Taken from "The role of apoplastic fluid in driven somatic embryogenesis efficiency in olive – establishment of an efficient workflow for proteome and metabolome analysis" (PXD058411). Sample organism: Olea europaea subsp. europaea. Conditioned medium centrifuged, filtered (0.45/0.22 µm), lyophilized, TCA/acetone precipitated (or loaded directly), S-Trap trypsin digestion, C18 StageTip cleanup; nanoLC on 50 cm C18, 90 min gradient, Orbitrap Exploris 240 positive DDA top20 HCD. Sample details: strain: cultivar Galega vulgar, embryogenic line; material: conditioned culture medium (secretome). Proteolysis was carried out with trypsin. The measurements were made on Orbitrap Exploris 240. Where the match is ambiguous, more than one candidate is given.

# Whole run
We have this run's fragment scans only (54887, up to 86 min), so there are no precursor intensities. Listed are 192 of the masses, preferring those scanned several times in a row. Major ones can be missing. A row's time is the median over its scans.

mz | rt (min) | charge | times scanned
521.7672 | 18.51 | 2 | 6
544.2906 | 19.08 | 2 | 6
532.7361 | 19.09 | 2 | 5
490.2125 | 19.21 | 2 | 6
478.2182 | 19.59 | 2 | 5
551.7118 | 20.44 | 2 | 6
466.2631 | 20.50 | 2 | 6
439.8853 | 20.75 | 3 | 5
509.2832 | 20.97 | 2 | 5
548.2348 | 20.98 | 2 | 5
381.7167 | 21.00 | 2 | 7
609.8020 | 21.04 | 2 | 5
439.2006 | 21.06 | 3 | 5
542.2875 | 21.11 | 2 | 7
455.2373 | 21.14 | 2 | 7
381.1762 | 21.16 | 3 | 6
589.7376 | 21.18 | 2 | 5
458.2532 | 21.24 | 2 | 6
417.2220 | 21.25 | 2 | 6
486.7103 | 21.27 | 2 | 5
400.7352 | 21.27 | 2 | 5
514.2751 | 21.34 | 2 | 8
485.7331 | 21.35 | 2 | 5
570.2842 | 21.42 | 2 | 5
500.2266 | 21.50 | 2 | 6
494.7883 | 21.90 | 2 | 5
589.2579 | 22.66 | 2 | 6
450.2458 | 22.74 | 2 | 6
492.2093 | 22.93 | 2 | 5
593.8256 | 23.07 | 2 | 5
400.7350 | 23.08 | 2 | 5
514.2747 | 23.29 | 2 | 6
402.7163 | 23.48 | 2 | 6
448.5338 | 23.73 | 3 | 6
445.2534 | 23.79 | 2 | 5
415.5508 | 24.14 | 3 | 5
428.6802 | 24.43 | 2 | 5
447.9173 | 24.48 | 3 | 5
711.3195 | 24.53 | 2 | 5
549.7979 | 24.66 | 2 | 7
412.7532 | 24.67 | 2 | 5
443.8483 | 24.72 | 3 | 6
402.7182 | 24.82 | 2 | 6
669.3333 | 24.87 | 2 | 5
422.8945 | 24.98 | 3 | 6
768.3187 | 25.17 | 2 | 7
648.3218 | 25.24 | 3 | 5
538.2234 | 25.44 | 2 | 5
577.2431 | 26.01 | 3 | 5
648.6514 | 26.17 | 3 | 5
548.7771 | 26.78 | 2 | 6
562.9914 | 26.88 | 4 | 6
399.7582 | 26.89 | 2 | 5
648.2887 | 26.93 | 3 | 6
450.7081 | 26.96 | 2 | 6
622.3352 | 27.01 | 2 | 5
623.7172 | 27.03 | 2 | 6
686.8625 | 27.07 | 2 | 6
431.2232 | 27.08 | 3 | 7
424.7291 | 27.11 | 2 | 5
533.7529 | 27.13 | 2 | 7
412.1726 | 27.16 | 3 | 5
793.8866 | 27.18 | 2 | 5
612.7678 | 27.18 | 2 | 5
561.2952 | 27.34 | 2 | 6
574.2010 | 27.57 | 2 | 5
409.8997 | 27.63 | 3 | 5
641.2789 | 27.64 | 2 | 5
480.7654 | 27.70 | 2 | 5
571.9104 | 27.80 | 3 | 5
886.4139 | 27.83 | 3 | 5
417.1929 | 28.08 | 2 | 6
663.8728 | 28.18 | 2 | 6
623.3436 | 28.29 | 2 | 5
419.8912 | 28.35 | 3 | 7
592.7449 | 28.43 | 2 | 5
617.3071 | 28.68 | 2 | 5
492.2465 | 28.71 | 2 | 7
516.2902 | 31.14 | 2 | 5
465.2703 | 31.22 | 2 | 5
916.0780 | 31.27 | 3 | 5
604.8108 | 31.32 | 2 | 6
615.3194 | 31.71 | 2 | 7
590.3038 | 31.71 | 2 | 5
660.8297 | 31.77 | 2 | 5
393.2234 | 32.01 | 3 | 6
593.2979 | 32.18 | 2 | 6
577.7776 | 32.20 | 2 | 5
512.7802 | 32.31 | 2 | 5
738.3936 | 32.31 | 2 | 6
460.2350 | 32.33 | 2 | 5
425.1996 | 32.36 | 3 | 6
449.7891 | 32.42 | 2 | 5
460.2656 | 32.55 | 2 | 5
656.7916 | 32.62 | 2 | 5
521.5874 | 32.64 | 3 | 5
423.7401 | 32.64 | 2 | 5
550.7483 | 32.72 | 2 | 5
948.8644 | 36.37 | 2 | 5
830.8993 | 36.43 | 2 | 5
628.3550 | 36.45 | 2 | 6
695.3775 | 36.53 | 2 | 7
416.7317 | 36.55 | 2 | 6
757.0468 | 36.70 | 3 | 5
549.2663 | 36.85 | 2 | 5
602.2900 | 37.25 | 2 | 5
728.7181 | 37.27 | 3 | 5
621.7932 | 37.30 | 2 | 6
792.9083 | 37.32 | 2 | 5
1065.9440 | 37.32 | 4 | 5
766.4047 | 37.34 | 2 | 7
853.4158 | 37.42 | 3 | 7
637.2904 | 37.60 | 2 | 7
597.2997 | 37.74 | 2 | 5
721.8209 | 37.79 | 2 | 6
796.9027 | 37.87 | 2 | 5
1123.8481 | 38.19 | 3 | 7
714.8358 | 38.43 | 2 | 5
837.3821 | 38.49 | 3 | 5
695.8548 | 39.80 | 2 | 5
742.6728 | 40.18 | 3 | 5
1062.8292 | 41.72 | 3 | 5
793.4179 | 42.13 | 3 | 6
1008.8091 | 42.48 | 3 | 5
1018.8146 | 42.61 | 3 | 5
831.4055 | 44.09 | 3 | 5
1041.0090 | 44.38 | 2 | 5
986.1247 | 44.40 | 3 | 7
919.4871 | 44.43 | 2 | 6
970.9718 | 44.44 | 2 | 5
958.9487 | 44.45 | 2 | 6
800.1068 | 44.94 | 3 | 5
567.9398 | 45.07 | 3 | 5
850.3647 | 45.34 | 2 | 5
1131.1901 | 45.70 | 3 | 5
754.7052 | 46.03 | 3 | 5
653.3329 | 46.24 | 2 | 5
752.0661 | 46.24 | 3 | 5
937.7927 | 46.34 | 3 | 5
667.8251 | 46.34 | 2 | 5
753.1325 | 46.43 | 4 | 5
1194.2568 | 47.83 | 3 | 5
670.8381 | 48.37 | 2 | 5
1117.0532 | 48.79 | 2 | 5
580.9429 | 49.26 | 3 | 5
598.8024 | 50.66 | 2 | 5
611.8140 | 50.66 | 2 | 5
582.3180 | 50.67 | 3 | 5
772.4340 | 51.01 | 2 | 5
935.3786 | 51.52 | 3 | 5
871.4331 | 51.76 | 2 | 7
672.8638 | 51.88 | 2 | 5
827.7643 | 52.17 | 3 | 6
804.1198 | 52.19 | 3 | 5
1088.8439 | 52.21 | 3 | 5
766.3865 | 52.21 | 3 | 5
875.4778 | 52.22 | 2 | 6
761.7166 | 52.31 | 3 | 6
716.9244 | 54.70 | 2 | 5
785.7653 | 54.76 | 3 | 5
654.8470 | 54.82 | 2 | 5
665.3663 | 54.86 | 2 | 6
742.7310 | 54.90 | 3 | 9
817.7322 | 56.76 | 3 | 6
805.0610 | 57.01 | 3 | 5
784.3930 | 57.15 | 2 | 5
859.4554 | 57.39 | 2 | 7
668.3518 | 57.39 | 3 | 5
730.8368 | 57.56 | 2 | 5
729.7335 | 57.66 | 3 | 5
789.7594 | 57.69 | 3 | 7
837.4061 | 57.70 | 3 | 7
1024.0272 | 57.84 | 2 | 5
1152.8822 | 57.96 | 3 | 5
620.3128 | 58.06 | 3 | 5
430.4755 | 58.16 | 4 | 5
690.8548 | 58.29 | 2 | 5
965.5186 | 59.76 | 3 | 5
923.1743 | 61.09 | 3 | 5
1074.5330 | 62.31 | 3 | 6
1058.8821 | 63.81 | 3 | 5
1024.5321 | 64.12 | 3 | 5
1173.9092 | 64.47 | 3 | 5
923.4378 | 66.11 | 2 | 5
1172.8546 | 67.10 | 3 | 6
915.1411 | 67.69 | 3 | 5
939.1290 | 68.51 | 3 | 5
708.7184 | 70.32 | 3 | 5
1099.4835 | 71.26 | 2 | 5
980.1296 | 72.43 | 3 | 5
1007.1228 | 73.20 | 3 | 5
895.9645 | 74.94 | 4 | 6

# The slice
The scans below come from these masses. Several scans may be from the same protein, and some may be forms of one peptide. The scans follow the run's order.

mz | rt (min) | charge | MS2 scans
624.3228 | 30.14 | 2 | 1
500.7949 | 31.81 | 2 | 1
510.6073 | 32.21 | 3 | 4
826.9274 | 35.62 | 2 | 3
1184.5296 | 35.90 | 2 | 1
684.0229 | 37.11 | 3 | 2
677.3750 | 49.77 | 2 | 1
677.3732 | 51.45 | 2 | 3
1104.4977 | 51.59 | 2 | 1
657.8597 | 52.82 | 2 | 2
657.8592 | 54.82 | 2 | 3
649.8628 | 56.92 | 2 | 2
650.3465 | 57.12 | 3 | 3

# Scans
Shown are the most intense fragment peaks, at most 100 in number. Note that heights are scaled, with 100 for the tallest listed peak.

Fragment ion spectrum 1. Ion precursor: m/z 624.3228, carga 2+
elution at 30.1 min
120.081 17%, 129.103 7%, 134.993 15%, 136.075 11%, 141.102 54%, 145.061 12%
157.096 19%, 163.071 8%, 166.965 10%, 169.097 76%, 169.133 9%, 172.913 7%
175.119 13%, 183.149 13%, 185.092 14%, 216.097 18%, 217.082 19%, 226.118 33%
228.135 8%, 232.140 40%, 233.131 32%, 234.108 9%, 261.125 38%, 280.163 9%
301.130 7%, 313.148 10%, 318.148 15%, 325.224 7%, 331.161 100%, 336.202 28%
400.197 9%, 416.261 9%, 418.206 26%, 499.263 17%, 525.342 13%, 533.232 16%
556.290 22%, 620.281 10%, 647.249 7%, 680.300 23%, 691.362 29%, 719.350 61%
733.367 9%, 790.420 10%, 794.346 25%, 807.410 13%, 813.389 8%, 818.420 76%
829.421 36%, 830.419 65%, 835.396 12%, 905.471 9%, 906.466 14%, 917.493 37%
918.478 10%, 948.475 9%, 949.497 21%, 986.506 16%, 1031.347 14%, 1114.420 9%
Peptide matches:
  VVHYGYVVPAGS 99%
Protein: LysM domain-containing GPI-anchored 2 (OLEA9_A057439, A0A8S0SBK9)
Fragment ions: {"163.071": "y(2)", "234.108": "y(3)", "331.161": "y(4)", "336.202": "b(3)", "499.263": "b(4)", "556.290": "b(5)", "719.350": "b(6)", "818.420": "b(7)", "917.493": "b(8)", "145.061": "y(2)-H2O", "216.097": "y(3)-H2O", "313.148": "y(4)-H2O", "790.420": "a(7)", "226.118": "int. PAG", "400.197": "int. VHY", "136.075": "imm(Y)"}

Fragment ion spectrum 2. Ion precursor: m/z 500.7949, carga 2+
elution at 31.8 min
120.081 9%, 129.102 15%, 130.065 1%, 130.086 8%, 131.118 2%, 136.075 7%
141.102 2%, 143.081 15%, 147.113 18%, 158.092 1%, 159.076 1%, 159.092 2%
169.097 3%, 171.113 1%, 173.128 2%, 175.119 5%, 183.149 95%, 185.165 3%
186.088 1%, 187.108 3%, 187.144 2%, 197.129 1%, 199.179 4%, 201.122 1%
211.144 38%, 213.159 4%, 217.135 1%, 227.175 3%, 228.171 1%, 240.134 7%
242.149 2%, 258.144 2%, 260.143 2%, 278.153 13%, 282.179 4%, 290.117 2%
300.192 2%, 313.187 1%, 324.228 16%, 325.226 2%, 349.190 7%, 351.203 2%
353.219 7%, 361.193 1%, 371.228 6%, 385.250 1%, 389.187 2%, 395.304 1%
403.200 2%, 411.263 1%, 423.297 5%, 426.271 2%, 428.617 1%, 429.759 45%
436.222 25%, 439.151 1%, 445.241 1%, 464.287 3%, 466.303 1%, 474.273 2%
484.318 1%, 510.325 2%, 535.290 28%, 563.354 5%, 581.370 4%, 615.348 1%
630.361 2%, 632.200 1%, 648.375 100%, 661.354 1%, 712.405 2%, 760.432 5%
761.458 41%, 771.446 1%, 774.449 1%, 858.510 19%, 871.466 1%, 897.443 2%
Peptide matches:
  AAPILVSAMK 99%
Protein: glucan endo-1,3-beta-D-glucosidase (OLEA9_A012494, A0A8S0VAB7)
Fragment ions: {"147.113": "y(1)", "278.153": "y(2)", "349.190": "y(3)", "436.222": "y(4)", "535.290": "y(5)", "648.375": "y(6)", "761.458": "y(7)", "858.510": "y(8)", "429.759": "y(8)^2", "143.081": "b(2)", "240.134": "b(3)", "353.219": "b(4)", "466.303": "b(5)", "129.102": "y(1)-H2O", "130.086": "y(1)-NH3", "260.143": "y(2)-H2O", "630.361": "y(6)-H2O", "325.226": "a(4)", "141.102": "int. AP-CO", "159.076": "int. SA", "169.097": "int. AP", "183.149": "int. PI-CO", "185.165": "int. LV-CO", "187.108": "int. VS", "199.179": "int. IL-CO", "211.144": "int. PI", "213.159": "int. LV", "227.175": "int. IL", "258.144": "int. VSA", "282.179": "int. API", "290.117": "int. SAM", "300.192": "int. LVS", "324.228": "int. PIL", "371.228": "int. LVSA", "389.187": "int. VSAM", "423.297": "int. PILV", "510.325": "int. PILVS"}

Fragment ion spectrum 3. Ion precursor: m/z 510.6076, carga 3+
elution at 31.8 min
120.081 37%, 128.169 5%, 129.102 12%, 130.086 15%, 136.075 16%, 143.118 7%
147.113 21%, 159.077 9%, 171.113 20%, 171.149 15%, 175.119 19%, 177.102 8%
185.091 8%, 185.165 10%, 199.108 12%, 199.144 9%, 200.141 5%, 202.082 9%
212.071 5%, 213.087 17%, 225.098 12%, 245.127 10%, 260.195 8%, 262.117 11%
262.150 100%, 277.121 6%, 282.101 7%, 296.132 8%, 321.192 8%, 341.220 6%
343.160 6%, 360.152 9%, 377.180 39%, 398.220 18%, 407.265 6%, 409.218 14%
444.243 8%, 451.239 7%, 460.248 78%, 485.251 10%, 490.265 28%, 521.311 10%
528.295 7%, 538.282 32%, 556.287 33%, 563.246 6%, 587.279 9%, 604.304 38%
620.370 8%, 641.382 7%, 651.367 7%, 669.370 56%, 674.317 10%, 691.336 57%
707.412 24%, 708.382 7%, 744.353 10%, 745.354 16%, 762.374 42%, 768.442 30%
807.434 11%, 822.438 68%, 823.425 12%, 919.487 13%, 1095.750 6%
Peptide matches:
  FIHSALVASNLDSR 99%
Protein: glucan endo-1,3-beta-D-glucosidase (OLEA9_A012494, A0A8S0VAB7)
Fragment ions: {"175.119": "y(1)", "262.150": "y(2)", "377.180": "y(3)", "490.265": "y(4)", "604.304": "y(5)", "691.336": "y(6)", "762.374": "y(7)", "398.220": "b(3)", "485.251": "b(4)", "556.287": "b(5)", "669.370": "b(6)", "768.442": "b(7)", "245.127": "y(2)-NH3", "360.152": "y(3)-NH3", "587.279": "y(5)-NH3", "674.317": "y(6)-NH3", "745.354": "y(7)-NH3", "538.282": "b(5)-H2O", "651.367": "b(6)-H2O", "528.295": "a(5)", "143.118": "int. VA-CO", "159.077": "int. SA", "171.113": "int. VA", "202.082": "int. SN", "225.098": "int. HS", "343.160": "int. NLD", "409.218": "int. IHSA", "120.081": "imm(F)"}

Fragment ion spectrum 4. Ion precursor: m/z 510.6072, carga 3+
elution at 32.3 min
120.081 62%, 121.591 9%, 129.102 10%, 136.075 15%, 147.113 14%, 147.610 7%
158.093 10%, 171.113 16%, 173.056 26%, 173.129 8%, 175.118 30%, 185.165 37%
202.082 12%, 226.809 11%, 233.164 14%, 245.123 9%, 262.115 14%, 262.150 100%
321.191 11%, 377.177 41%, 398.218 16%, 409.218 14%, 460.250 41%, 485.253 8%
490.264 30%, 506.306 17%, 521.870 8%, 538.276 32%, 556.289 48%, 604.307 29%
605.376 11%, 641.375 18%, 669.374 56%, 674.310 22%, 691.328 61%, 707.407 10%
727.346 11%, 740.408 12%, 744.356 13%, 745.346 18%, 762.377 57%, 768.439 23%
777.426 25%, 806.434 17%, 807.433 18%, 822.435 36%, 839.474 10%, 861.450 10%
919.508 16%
Same precursor as scan 3 and at about the same time. Recurring here: that scan's b(7), y(1), y(2), y(3), y(4), y(5), y(6) and y(7).
Peptide matches:
  FIHSALVASNLDSR 99%
Protein: glucan endo-1,3-beta-D-glucosidase (OLEA9_A012494, A0A8S0VAB7)
Fragment ions: {"175.118": "y(1)", "262.150": "y(2)", "377.177": "y(3)", "490.264": "y(4)", "604.307": "y(5)", "691.328": "y(6)", "762.377": "y(7)", "861.450": "y(8)", "398.218": "b(3)", "485.253": "b(4)", "556.289": "b(5)", "669.374": "b(6)", "768.439": "b(7)", "839.474": "b(8)", "158.093": "y(1)-NH3", "245.123": "y(2)-NH3", "674.310": "y(6)-NH3", "744.356": "y(7)-H2O", "745.346": "y(7)-NH3", "538.276": "b(5)-H2O", "233.164": "a(2)", "641.375": "a(6)", "171.113": "int. VA", "202.082": "int. SN", "409.218": "int. IHSA", "120.081": "imm(F)"}

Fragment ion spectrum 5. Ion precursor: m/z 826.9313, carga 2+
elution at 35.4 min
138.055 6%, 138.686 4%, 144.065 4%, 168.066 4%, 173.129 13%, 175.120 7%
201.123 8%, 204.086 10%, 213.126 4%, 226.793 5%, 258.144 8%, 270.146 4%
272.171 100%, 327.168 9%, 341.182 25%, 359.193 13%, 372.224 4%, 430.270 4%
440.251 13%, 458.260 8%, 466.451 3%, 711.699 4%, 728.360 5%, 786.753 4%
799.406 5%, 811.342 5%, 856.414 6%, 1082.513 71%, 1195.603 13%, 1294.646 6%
Peptide matches:
  SISAVLPEGAP(ox)EVDPR 70%
Protein: FAS1 domain-containing protein (OLEA9_A071473, A0A8S0UFY5), if the peptide is right
Fragment ions: {"175.120": "y(1)", "272.171": "y(2)", "728.360": "y(6)", "799.406": "y(7)", "856.414": "y(8)", "1082.513": "y(10)", "1195.603": "y(11)", "1294.646": "y(12)", "201.123": "b(2)", "359.193": "b(4)", "458.260": "b(5)", "270.146": "b(3)-H2O", "341.182": "b(4)-H2O", "440.251": "b(5)-H2O", "173.129": "a(2)", "430.270": "a(5)", "258.144": "int. SAV"}

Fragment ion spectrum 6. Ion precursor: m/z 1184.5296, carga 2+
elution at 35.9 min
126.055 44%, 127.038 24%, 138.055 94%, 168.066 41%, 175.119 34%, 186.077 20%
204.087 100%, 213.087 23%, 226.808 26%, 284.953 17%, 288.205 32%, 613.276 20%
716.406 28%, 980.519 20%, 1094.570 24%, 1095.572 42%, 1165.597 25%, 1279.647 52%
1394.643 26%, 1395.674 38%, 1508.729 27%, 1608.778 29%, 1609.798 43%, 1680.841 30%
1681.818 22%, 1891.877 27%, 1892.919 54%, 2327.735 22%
Peptide matches: unknown

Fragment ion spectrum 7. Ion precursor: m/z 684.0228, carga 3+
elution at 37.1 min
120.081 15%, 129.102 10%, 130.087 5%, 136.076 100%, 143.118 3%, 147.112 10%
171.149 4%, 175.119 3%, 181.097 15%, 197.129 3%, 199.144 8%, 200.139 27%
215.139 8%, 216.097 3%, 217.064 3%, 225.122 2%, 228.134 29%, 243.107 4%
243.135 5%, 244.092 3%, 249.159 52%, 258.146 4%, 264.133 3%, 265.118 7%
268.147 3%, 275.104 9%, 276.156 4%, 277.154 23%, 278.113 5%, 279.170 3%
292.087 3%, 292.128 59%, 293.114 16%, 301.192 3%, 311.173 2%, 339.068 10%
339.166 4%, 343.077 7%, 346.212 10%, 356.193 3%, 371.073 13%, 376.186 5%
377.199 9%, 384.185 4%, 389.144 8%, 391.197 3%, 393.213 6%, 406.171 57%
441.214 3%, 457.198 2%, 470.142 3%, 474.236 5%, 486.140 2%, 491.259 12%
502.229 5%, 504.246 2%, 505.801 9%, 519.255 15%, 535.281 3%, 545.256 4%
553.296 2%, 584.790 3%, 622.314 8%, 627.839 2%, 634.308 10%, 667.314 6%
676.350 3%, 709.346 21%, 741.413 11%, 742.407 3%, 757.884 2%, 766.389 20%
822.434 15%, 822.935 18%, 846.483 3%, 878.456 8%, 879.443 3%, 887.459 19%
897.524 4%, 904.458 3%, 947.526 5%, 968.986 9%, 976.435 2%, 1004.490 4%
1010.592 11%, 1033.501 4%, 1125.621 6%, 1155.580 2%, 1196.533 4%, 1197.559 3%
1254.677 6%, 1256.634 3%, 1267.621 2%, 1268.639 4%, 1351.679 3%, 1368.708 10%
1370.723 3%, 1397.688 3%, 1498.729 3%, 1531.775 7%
Peptide matches:
  IYELYNEDLRPGPITEK 99%
Protein: glucan endo-1,3-beta-D-glucosidase (OLEA9_A012494, A0A8S0VAB7)
Fragment ions: {"147.112": "y(1)", "276.156": "y(2)", "377.199": "y(3)", "741.413": "y(7)", "897.524": "y(8)", "1010.592": "y(9)", "505.801": "y(9)^2", "1125.621": "y(10)", "1254.677": "y(11)", "627.839": "y(11)^2", "1368.708": "y(12)", "1531.775": "y(13)", "766.389": "y(13)^2", "822.935": "y(14)^2", "887.459": "y(15)^2", "968.986": "y(16)^2", "277.154": "b(2)", "129.102": "y(1)-H2O", "130.087": "y(1)-NH3", "258.146": "y(2)-H2O", "1351.679": "y(12)-NH3", "676.350": "y(12)-NH3^2", "757.884": "y(13)-NH3^2", "878.456": "y(15)-H2O^2", "879.443": "b(15)-NH3^2", "249.159": "a(2)", "391.197": "int. LYN", "136.076": "imm(Y)"}

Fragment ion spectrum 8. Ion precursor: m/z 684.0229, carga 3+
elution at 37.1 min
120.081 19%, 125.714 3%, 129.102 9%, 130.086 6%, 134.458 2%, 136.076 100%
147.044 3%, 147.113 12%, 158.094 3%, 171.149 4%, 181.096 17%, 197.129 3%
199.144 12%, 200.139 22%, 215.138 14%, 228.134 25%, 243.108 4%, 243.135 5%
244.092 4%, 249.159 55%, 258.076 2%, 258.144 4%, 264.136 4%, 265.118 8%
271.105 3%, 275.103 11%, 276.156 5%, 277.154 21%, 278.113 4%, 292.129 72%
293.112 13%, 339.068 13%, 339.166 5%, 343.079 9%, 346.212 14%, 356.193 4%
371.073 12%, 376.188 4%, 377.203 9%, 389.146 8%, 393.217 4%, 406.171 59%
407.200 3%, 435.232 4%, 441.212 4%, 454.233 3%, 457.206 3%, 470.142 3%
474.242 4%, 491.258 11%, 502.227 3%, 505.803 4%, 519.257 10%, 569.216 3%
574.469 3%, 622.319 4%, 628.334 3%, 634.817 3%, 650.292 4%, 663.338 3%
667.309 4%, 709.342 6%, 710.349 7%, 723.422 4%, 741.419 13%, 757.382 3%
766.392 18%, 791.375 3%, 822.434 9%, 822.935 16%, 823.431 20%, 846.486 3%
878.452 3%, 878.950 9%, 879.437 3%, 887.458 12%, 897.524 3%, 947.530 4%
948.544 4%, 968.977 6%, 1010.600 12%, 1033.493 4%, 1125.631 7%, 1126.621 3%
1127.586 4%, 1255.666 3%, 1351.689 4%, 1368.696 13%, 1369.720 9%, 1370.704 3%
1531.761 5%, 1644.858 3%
The same precursor as scan 7 and at about the same time. Recurring here: scan 7's y(9)^2, y(10), y(12), y(13), y(13)^2, y(14)^2, y(15)^2 and y(16)^2.
Peptide matches:
  IYELYNEDLRPGPITEK 99%
Protein: glucan endo-1,3-beta-D-glucosidase (OLEA9_A012494, A0A8S0VAB7)
Fragment ions: {"147.113": "y(1)", "276.156": "y(2)", "377.203": "y(3)", "741.419": "y(7)", "897.524": "y(8)", "1010.600": "y(9)", "505.803": "y(9)^2", "1125.631": "y(10)", "1368.696": "y(12)", "1531.761": "y(13)", "766.392": "y(13)^2", "1644.858": "y(14)", "822.935": "y(14)^2", "887.458": "y(15)^2", "968.977": "y(16)^2", "277.154": "b(2)", "129.102": "y(1)-H2O", "130.086": "y(1)-NH3", "258.144": "y(2)-H2O", "1351.689": "y(12)-NH3", "757.382": "y(13)-H2O^2", "878.452": "y(15)-H2O^2", "878.950": "b(15)-H2O^2", "879.437": "b(15)-NH3^2", "249.159": "a(2)", "136.076": "imm(Y)", "823.431": "y(14)^2+i"}

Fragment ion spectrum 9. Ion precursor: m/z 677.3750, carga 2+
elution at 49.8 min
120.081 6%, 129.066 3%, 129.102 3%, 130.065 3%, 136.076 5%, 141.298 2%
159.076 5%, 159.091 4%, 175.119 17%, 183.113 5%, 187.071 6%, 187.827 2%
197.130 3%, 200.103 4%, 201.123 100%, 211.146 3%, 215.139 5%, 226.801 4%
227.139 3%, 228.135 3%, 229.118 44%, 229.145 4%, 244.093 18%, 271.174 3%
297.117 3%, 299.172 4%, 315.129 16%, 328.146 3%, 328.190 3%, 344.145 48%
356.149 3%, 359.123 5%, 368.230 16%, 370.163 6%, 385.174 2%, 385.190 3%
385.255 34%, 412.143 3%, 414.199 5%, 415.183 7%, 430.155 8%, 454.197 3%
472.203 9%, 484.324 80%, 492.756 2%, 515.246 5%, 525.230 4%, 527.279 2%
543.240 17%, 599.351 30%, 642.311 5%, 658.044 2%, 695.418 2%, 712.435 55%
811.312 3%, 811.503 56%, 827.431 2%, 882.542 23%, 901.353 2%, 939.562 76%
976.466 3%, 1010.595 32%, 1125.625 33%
Peptide matches:
  DLDAGAVLDVPLR 99%
Protein: LysM domain-containing GPI-anchored 2 (OLEA9_A057439, A0A8S0SBK9)
Fragment ions: {"175.119": "y(1)", "385.255": "y(3)", "484.324": "y(4)", "599.351": "y(5)", "712.435": "y(6)", "811.503": "y(7)", "882.542": "y(8)", "939.562": "y(9)", "1010.595": "y(10)", "1125.625": "y(11)", "229.118": "b(2)", "344.145": "b(3)", "415.183": "b(4)", "472.203": "b(5)", "543.240": "b(6)", "642.311": "b(7)", "271.174": "y(2)-NH3", "368.230": "y(3)-NH3", "454.197": "b(5)-H2O", "525.230": "b(6)-H2O", "201.123": "a(2)", "515.246": "a(6)", "129.066": "int. AG", "159.076": "int. DA-CO", "187.071": "int. DA", "197.130": "int. VP", "200.103": "int. AGA", "211.146": "int. PL", "228.135": "int. GAV", "244.093": "int. DAG", "299.172": "int. AGAV", "315.129": "int. DAGA"}

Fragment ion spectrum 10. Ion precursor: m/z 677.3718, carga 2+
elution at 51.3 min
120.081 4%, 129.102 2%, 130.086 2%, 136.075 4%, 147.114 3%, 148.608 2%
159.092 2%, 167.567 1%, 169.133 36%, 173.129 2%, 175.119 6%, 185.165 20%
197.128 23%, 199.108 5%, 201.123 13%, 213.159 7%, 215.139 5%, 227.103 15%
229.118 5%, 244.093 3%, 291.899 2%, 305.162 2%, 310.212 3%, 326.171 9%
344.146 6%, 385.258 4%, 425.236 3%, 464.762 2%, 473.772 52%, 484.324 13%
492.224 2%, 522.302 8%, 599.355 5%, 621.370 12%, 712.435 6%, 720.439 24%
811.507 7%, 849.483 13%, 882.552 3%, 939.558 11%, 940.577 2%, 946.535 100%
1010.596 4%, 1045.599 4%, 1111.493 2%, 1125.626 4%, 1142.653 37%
Same precursor as scan 9, but 2 min later. The peaks in common include scan 9's y(4), y(5), y(6), y(7), y(8), y(9), y(10) and y(11).
Peptide matches:
  DLDAGAVLDVPLR 99%
Protein: LysM domain-containing GPI-anchored 2 (OLEA9_A057439, A0A8S0SBK9)
Fragment ions: {"175.119": "y(1)", "385.258": "y(3)", "484.324": "y(4)", "599.355": "y(5)", "712.435": "y(6)", "811.507": "y(7)", "882.552": "y(8)", "939.558": "y(9)", "1010.596": "y(10)", "1125.626": "y(11)", "229.118": "b(2)", "344.146": "b(3)", "201.123": "a(2)"}
Likely interfering peptide: LVPVPEVVTVFR/2 at m/z 677.91, with b(2) 213.159, b(3) 310.212, y(4) 522.302, y(5) 621.370, y(6) 720.439, y(7) 849.483, y(8) 946.535, y(9) 1045.599, y(10) 1142.653

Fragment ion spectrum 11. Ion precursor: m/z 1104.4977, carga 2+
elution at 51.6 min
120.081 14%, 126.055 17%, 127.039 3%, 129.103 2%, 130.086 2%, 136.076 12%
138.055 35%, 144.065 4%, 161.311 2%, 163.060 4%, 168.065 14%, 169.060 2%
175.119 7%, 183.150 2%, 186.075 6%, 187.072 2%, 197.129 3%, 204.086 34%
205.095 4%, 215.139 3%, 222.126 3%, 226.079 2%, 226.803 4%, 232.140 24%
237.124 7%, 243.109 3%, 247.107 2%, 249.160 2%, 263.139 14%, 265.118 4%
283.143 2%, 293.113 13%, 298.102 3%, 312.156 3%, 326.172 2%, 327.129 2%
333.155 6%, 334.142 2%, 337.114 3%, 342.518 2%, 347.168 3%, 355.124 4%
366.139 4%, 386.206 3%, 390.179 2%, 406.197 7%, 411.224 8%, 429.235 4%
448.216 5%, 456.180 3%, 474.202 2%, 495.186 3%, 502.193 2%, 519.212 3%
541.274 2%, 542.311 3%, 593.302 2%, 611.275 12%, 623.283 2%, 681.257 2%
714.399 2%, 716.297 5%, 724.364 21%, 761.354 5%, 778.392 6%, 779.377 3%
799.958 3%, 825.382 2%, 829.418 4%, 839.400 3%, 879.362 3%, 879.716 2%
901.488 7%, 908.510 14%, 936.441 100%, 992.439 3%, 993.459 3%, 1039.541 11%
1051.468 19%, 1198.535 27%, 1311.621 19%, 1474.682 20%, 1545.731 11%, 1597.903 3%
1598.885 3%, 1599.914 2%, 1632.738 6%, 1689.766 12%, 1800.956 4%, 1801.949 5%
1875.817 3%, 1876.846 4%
Peptide matches:
  FGQGEGSAYLFDPDIYTDGR 99%
Protein: FAS1 domain-containing protein (OLEA9_A071473, A0A8S0UFY5)
Fragment ions: {"175.119": "y(1)", "232.140": "y(2)", "347.168": "y(3)", "448.216": "y(4)", "611.275": "y(5)", "724.364": "y(6)", "839.400": "y(7)", "936.441": "y(8)", "1051.468": "y(9)", "1198.535": "y(10)", "1311.621": "y(11)", "1474.682": "y(12)", "1545.731": "y(13)", "1632.738": "y(14)", "1689.766": "y(15)", "1875.817": "y(17)", "205.095": "b(2)", "333.155": "b(3)", "390.179": "b(4)", "519.212": "b(5)", "993.459": "y(18)-H2O^2", "502.193": "b(5)-NH3", "716.297": "b(8)-H2O", "879.362": "b(9)-H2O", "992.439": "b(10)-H2O", "169.060": "int. GE-H2O", "187.072": "int. GE", "237.124": "int. YT-CO", "243.109": "int. GQG", "247.107": "int. YT-H2O", "265.118": "int. YT", "326.172": "int. PDI", "120.081": "imm(F)", "136.076": "imm(Y)"}

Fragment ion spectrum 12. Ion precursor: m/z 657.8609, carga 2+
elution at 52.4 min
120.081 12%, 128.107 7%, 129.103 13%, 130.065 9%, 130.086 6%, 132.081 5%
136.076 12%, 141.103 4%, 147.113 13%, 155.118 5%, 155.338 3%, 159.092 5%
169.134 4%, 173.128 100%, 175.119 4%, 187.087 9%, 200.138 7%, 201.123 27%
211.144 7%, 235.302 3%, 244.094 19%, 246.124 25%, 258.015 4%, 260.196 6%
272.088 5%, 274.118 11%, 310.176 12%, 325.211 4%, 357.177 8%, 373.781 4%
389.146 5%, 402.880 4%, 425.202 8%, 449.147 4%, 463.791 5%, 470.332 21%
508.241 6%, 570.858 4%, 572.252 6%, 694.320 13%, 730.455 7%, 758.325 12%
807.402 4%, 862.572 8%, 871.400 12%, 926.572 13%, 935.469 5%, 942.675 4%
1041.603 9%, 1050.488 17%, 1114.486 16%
Peptide matches:
  SWDPVM(ox)IPLLK 99%
Protein: glucan endo-1,3-beta-D-glucosidase (OLEA9_A012494, A0A8S0VAB7)
Fragment ions: {"147.113": "y(1)", "260.196": "y(2)", "470.332": "y(4)", "730.455": "y(6)", "926.572": "y(8)", "463.791": "y(8)^2", "1041.603": "y(9)", "274.118": "b(2)", "389.146": "b(3)", "129.103": "y(1)-H2O", "130.086": "y(1)-NH3", "862.572": "y(8)-CH4SO", "246.124": "a(2)", "159.092": "imm(W)"}

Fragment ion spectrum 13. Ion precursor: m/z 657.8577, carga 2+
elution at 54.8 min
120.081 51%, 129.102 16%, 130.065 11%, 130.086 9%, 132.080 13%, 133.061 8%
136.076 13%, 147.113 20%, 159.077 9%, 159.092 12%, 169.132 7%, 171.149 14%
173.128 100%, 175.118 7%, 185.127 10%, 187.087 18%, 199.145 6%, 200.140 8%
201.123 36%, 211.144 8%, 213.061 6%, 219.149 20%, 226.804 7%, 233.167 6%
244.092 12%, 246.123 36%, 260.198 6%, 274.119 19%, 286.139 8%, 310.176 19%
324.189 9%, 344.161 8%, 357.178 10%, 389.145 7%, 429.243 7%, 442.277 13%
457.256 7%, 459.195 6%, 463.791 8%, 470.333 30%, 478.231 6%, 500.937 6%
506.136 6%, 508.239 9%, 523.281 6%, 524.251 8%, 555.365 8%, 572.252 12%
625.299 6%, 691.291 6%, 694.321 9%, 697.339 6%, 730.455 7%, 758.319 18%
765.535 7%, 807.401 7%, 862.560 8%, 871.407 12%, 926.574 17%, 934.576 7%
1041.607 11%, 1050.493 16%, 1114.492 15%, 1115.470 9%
The same precursor as scan 12, but 2 min later. The peaks in common include scan 12's b(3), y(1), y(2), y(4), y(6), y(8), y(8)^2 and y(9).
Peptide matches:
  SWDPVM(ox)IPLLK 99%
Protein: glucan endo-1,3-beta-D-glucosidase (OLEA9_A012494, A0A8S0VAB7)
Fragment ions: {"147.113": "y(1)", "260.198": "y(2)", "470.333": "y(4)", "730.455": "y(6)", "926.574": "y(8)", "463.791": "y(8)^2", "1041.607": "y(9)", "274.119": "b(2)", "389.145": "b(3)", "129.102": "y(1)-H2O", "130.086": "y(1)-NH3", "246.123": "a(2)", "459.195": "int. DPVM(ox)", "159.092": "imm(W)"}

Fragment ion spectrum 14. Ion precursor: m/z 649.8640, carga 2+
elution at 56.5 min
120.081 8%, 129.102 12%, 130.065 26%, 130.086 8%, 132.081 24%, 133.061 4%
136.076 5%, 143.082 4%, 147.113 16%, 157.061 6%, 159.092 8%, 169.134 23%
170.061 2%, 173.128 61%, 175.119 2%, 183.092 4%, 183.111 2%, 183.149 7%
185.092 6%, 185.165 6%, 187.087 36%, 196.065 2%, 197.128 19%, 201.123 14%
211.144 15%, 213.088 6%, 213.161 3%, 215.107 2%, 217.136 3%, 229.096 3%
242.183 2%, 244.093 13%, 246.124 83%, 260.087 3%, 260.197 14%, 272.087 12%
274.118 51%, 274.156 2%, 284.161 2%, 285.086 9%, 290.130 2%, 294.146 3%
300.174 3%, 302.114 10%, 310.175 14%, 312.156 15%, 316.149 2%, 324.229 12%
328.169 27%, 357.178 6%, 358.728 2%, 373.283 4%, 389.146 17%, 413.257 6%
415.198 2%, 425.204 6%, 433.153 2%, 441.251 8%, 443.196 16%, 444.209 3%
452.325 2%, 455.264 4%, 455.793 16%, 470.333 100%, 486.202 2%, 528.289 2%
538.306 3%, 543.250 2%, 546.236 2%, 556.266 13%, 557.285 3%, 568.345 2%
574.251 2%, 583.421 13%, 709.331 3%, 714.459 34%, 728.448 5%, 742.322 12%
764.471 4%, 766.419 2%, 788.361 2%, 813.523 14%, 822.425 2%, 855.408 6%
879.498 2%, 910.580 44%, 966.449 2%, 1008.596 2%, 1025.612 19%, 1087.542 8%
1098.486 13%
Relative to scan 13, this peptide measures about 15.99 Da lighter. The peaks in common include that scan's b(2), b(3), y(1), y(2) and y(4). Shifted by that mass, divided by the ion's charge: scan 13's y(6) to 714.459, y(8) to 910.580, y(8)^2 to 455.793, y(9) to 1025.612.
Peptide matches:
  SWDPVMIPLLK 99%
Protein: glucan endo-1,3-beta-D-glucosidase (OLEA9_A012494, A0A8S0VAB7)
Fragment ions: {"147.113": "y(1)", "260.197": "y(2)", "373.283": "y(3)", "470.333": "y(4)", "583.421": "y(5)", "714.459": "y(6)", "813.523": "y(7)", "910.580": "y(8)", "455.793": "y(8)^2", "1025.612": "y(9)", "274.118": "b(2)", "389.146": "b(3)", "486.202": "b(4)", "129.102": "y(1)-H2O", "130.086": "y(1)-NH3", "452.325": "y(4)-H2O", "246.124": "a(2)", "169.134": "int. PV-CO", "183.149": "int. IP-CO", "185.092": "int. DP-CO", "197.128": "int. PV", "211.144": "int. IP", "213.088": "int. DP", "302.114": "int. WD", "312.156": "int. DPV", "324.229": "int. IPL", "328.169": "int. PVM", "441.251": "int. PVMI", "443.196": "int. DPVM", "538.306": "int. PVMIP", "159.092": "imm(W)"}
Likely interfering peptide: TVDQLWMDYK/2 at m/z 649.81, with b(2) 201.123, y(2) 310.175, b(3) 316.149, y(3) 425.204, b(4) 444.209, y(5) 742.322, y(6) 855.408, y(8) 1098.486

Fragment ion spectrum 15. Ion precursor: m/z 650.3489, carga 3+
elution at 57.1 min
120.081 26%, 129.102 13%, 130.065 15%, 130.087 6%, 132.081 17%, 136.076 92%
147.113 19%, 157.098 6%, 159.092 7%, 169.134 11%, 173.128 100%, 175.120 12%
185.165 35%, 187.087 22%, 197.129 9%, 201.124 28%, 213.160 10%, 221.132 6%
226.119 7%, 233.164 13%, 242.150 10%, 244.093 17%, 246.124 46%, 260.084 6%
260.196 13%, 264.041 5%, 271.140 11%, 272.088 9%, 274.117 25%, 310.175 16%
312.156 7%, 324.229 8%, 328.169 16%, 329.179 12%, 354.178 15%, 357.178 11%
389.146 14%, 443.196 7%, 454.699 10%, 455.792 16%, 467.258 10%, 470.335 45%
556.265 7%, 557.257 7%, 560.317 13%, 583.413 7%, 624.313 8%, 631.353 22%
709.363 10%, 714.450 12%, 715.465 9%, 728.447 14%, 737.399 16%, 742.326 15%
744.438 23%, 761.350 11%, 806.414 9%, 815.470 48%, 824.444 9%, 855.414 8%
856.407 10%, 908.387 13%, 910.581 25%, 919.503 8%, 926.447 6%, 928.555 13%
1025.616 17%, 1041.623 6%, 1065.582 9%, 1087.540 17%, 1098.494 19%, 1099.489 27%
Peptide matches:
  LFDADQAM(ox)LLALANTGIR 90%
Protein: glucan endo-1,3-beta-D-glucosidase (OLEA9_A012494, A0A8S0VAB7)
Fragment ions: {"175.120": "y(1)", "560.317": "y(5)", "631.353": "y(6)", "744.438": "y(7)", "815.470": "y(8)", "928.555": "y(9)", "761.350": "b(7)", "908.387": "b(8)", "233.164": "a(2)", "120.081": "imm(F)"}

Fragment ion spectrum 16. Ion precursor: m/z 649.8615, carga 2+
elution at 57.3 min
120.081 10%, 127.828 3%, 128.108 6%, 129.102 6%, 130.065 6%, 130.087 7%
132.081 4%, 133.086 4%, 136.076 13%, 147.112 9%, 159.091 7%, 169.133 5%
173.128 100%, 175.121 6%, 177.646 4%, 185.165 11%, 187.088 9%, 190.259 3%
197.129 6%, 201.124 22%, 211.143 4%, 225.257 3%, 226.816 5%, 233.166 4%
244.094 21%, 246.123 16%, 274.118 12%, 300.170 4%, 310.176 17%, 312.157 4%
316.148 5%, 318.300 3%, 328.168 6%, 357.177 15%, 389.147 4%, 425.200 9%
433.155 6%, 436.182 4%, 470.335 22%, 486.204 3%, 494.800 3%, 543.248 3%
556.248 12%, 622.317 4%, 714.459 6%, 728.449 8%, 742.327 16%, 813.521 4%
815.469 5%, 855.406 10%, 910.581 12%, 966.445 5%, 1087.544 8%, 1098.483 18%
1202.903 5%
Same precursor as scan 14. The peaks in common include that scan's b(2), b(3), b(4), y(1), y(4), y(6), y(7) and y(8).
Peptide matches:
  SWDPVMIPLLK 99%
Protein: glucan endo-1,3-beta-D-glucosidase (OLEA9_A012494, A0A8S0VAB7)
Fragment ions: {"147.112": "y(1)", "470.335": "y(4)", "714.459": "y(6)", "813.521": "y(7)", "910.581": "y(8)", "274.118": "b(2)", "389.147": "b(3)", "486.204": "b(4)", "129.102": "y(1)-H2O", "130.087": "y(1)-NH3", "246.123": "a(2)", "159.091": "imm(W)"}

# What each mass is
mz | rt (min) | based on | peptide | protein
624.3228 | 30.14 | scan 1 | VVHYGYVVPAGS | LysM domain-containing GPI-anchored 2 (A0A8S0SBK9)
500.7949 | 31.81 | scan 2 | AAPILVSAMK | glucan endo-1,3-beta-D-glucosidase (A0A8S0VAB7)
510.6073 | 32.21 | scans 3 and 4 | FIHSALVASNLDSR | glucan endo-1,3-beta-D-glucosidase (A0A8S0VAB7)
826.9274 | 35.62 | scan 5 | SISAVLPEGAP(ox)EVDPR (uncertain) | FAS1 domain-containing protein (A0A8S0UFY5), if the peptide is right
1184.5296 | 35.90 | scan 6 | no label | -
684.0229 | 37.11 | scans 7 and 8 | IYELYNEDLRPGPITEK | glucan endo-1,3-beta-D-glucosidase (A0A8S0VAB7)
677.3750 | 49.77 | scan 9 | DLDAGAVLDVPLR | LysM domain-containing GPI-anchored 2 (A0A8S0SBK9)
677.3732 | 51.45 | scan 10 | DLDAGAVLDVPLR | LysM domain-containing GPI-anchored 2 (A0A8S0SBK9)
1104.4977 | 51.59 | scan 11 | FGQGEGSAYLFDPDIYTDGR | FAS1 domain-containing protein (A0A8S0UFY5)
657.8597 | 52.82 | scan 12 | SWDPVM(ox)IPLLK | glucan endo-1,3-beta-D-glucosidase (A0A8S0VAB7)
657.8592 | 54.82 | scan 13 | SWDPVM(ox)IPLLK | glucan endo-1,3-beta-D-glucosidase (A0A8S0VAB7)
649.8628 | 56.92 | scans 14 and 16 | SWDPVMIPLLK | glucan endo-1,3-beta-D-glucosidase (A0A8S0VAB7)
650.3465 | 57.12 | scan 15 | LFDADQAM(ox)LLALANTGIR | glucan endo-1,3-beta-D-glucosidase (A0A8S0VAB7)

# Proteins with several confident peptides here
- Scans 1, 9 and 10: 2 peptides of LysM domain-containing GPI-anchored 2 (OLEA9_A057439, A0A8S0SBK9). These scans cover residues 166-177 and 204-216 of its 349 residues.
- Scans 2, 3, 4, 7, 8, 12, 13, 14, 15 and 16: 5 peptides of glucan endo-1,3-beta-D-glucosidase (OLEA9_A012494, A0A8S0VAB7). These scans cover residues 54-71, 124-147, 173-183 and 311-327 of its 498 residues.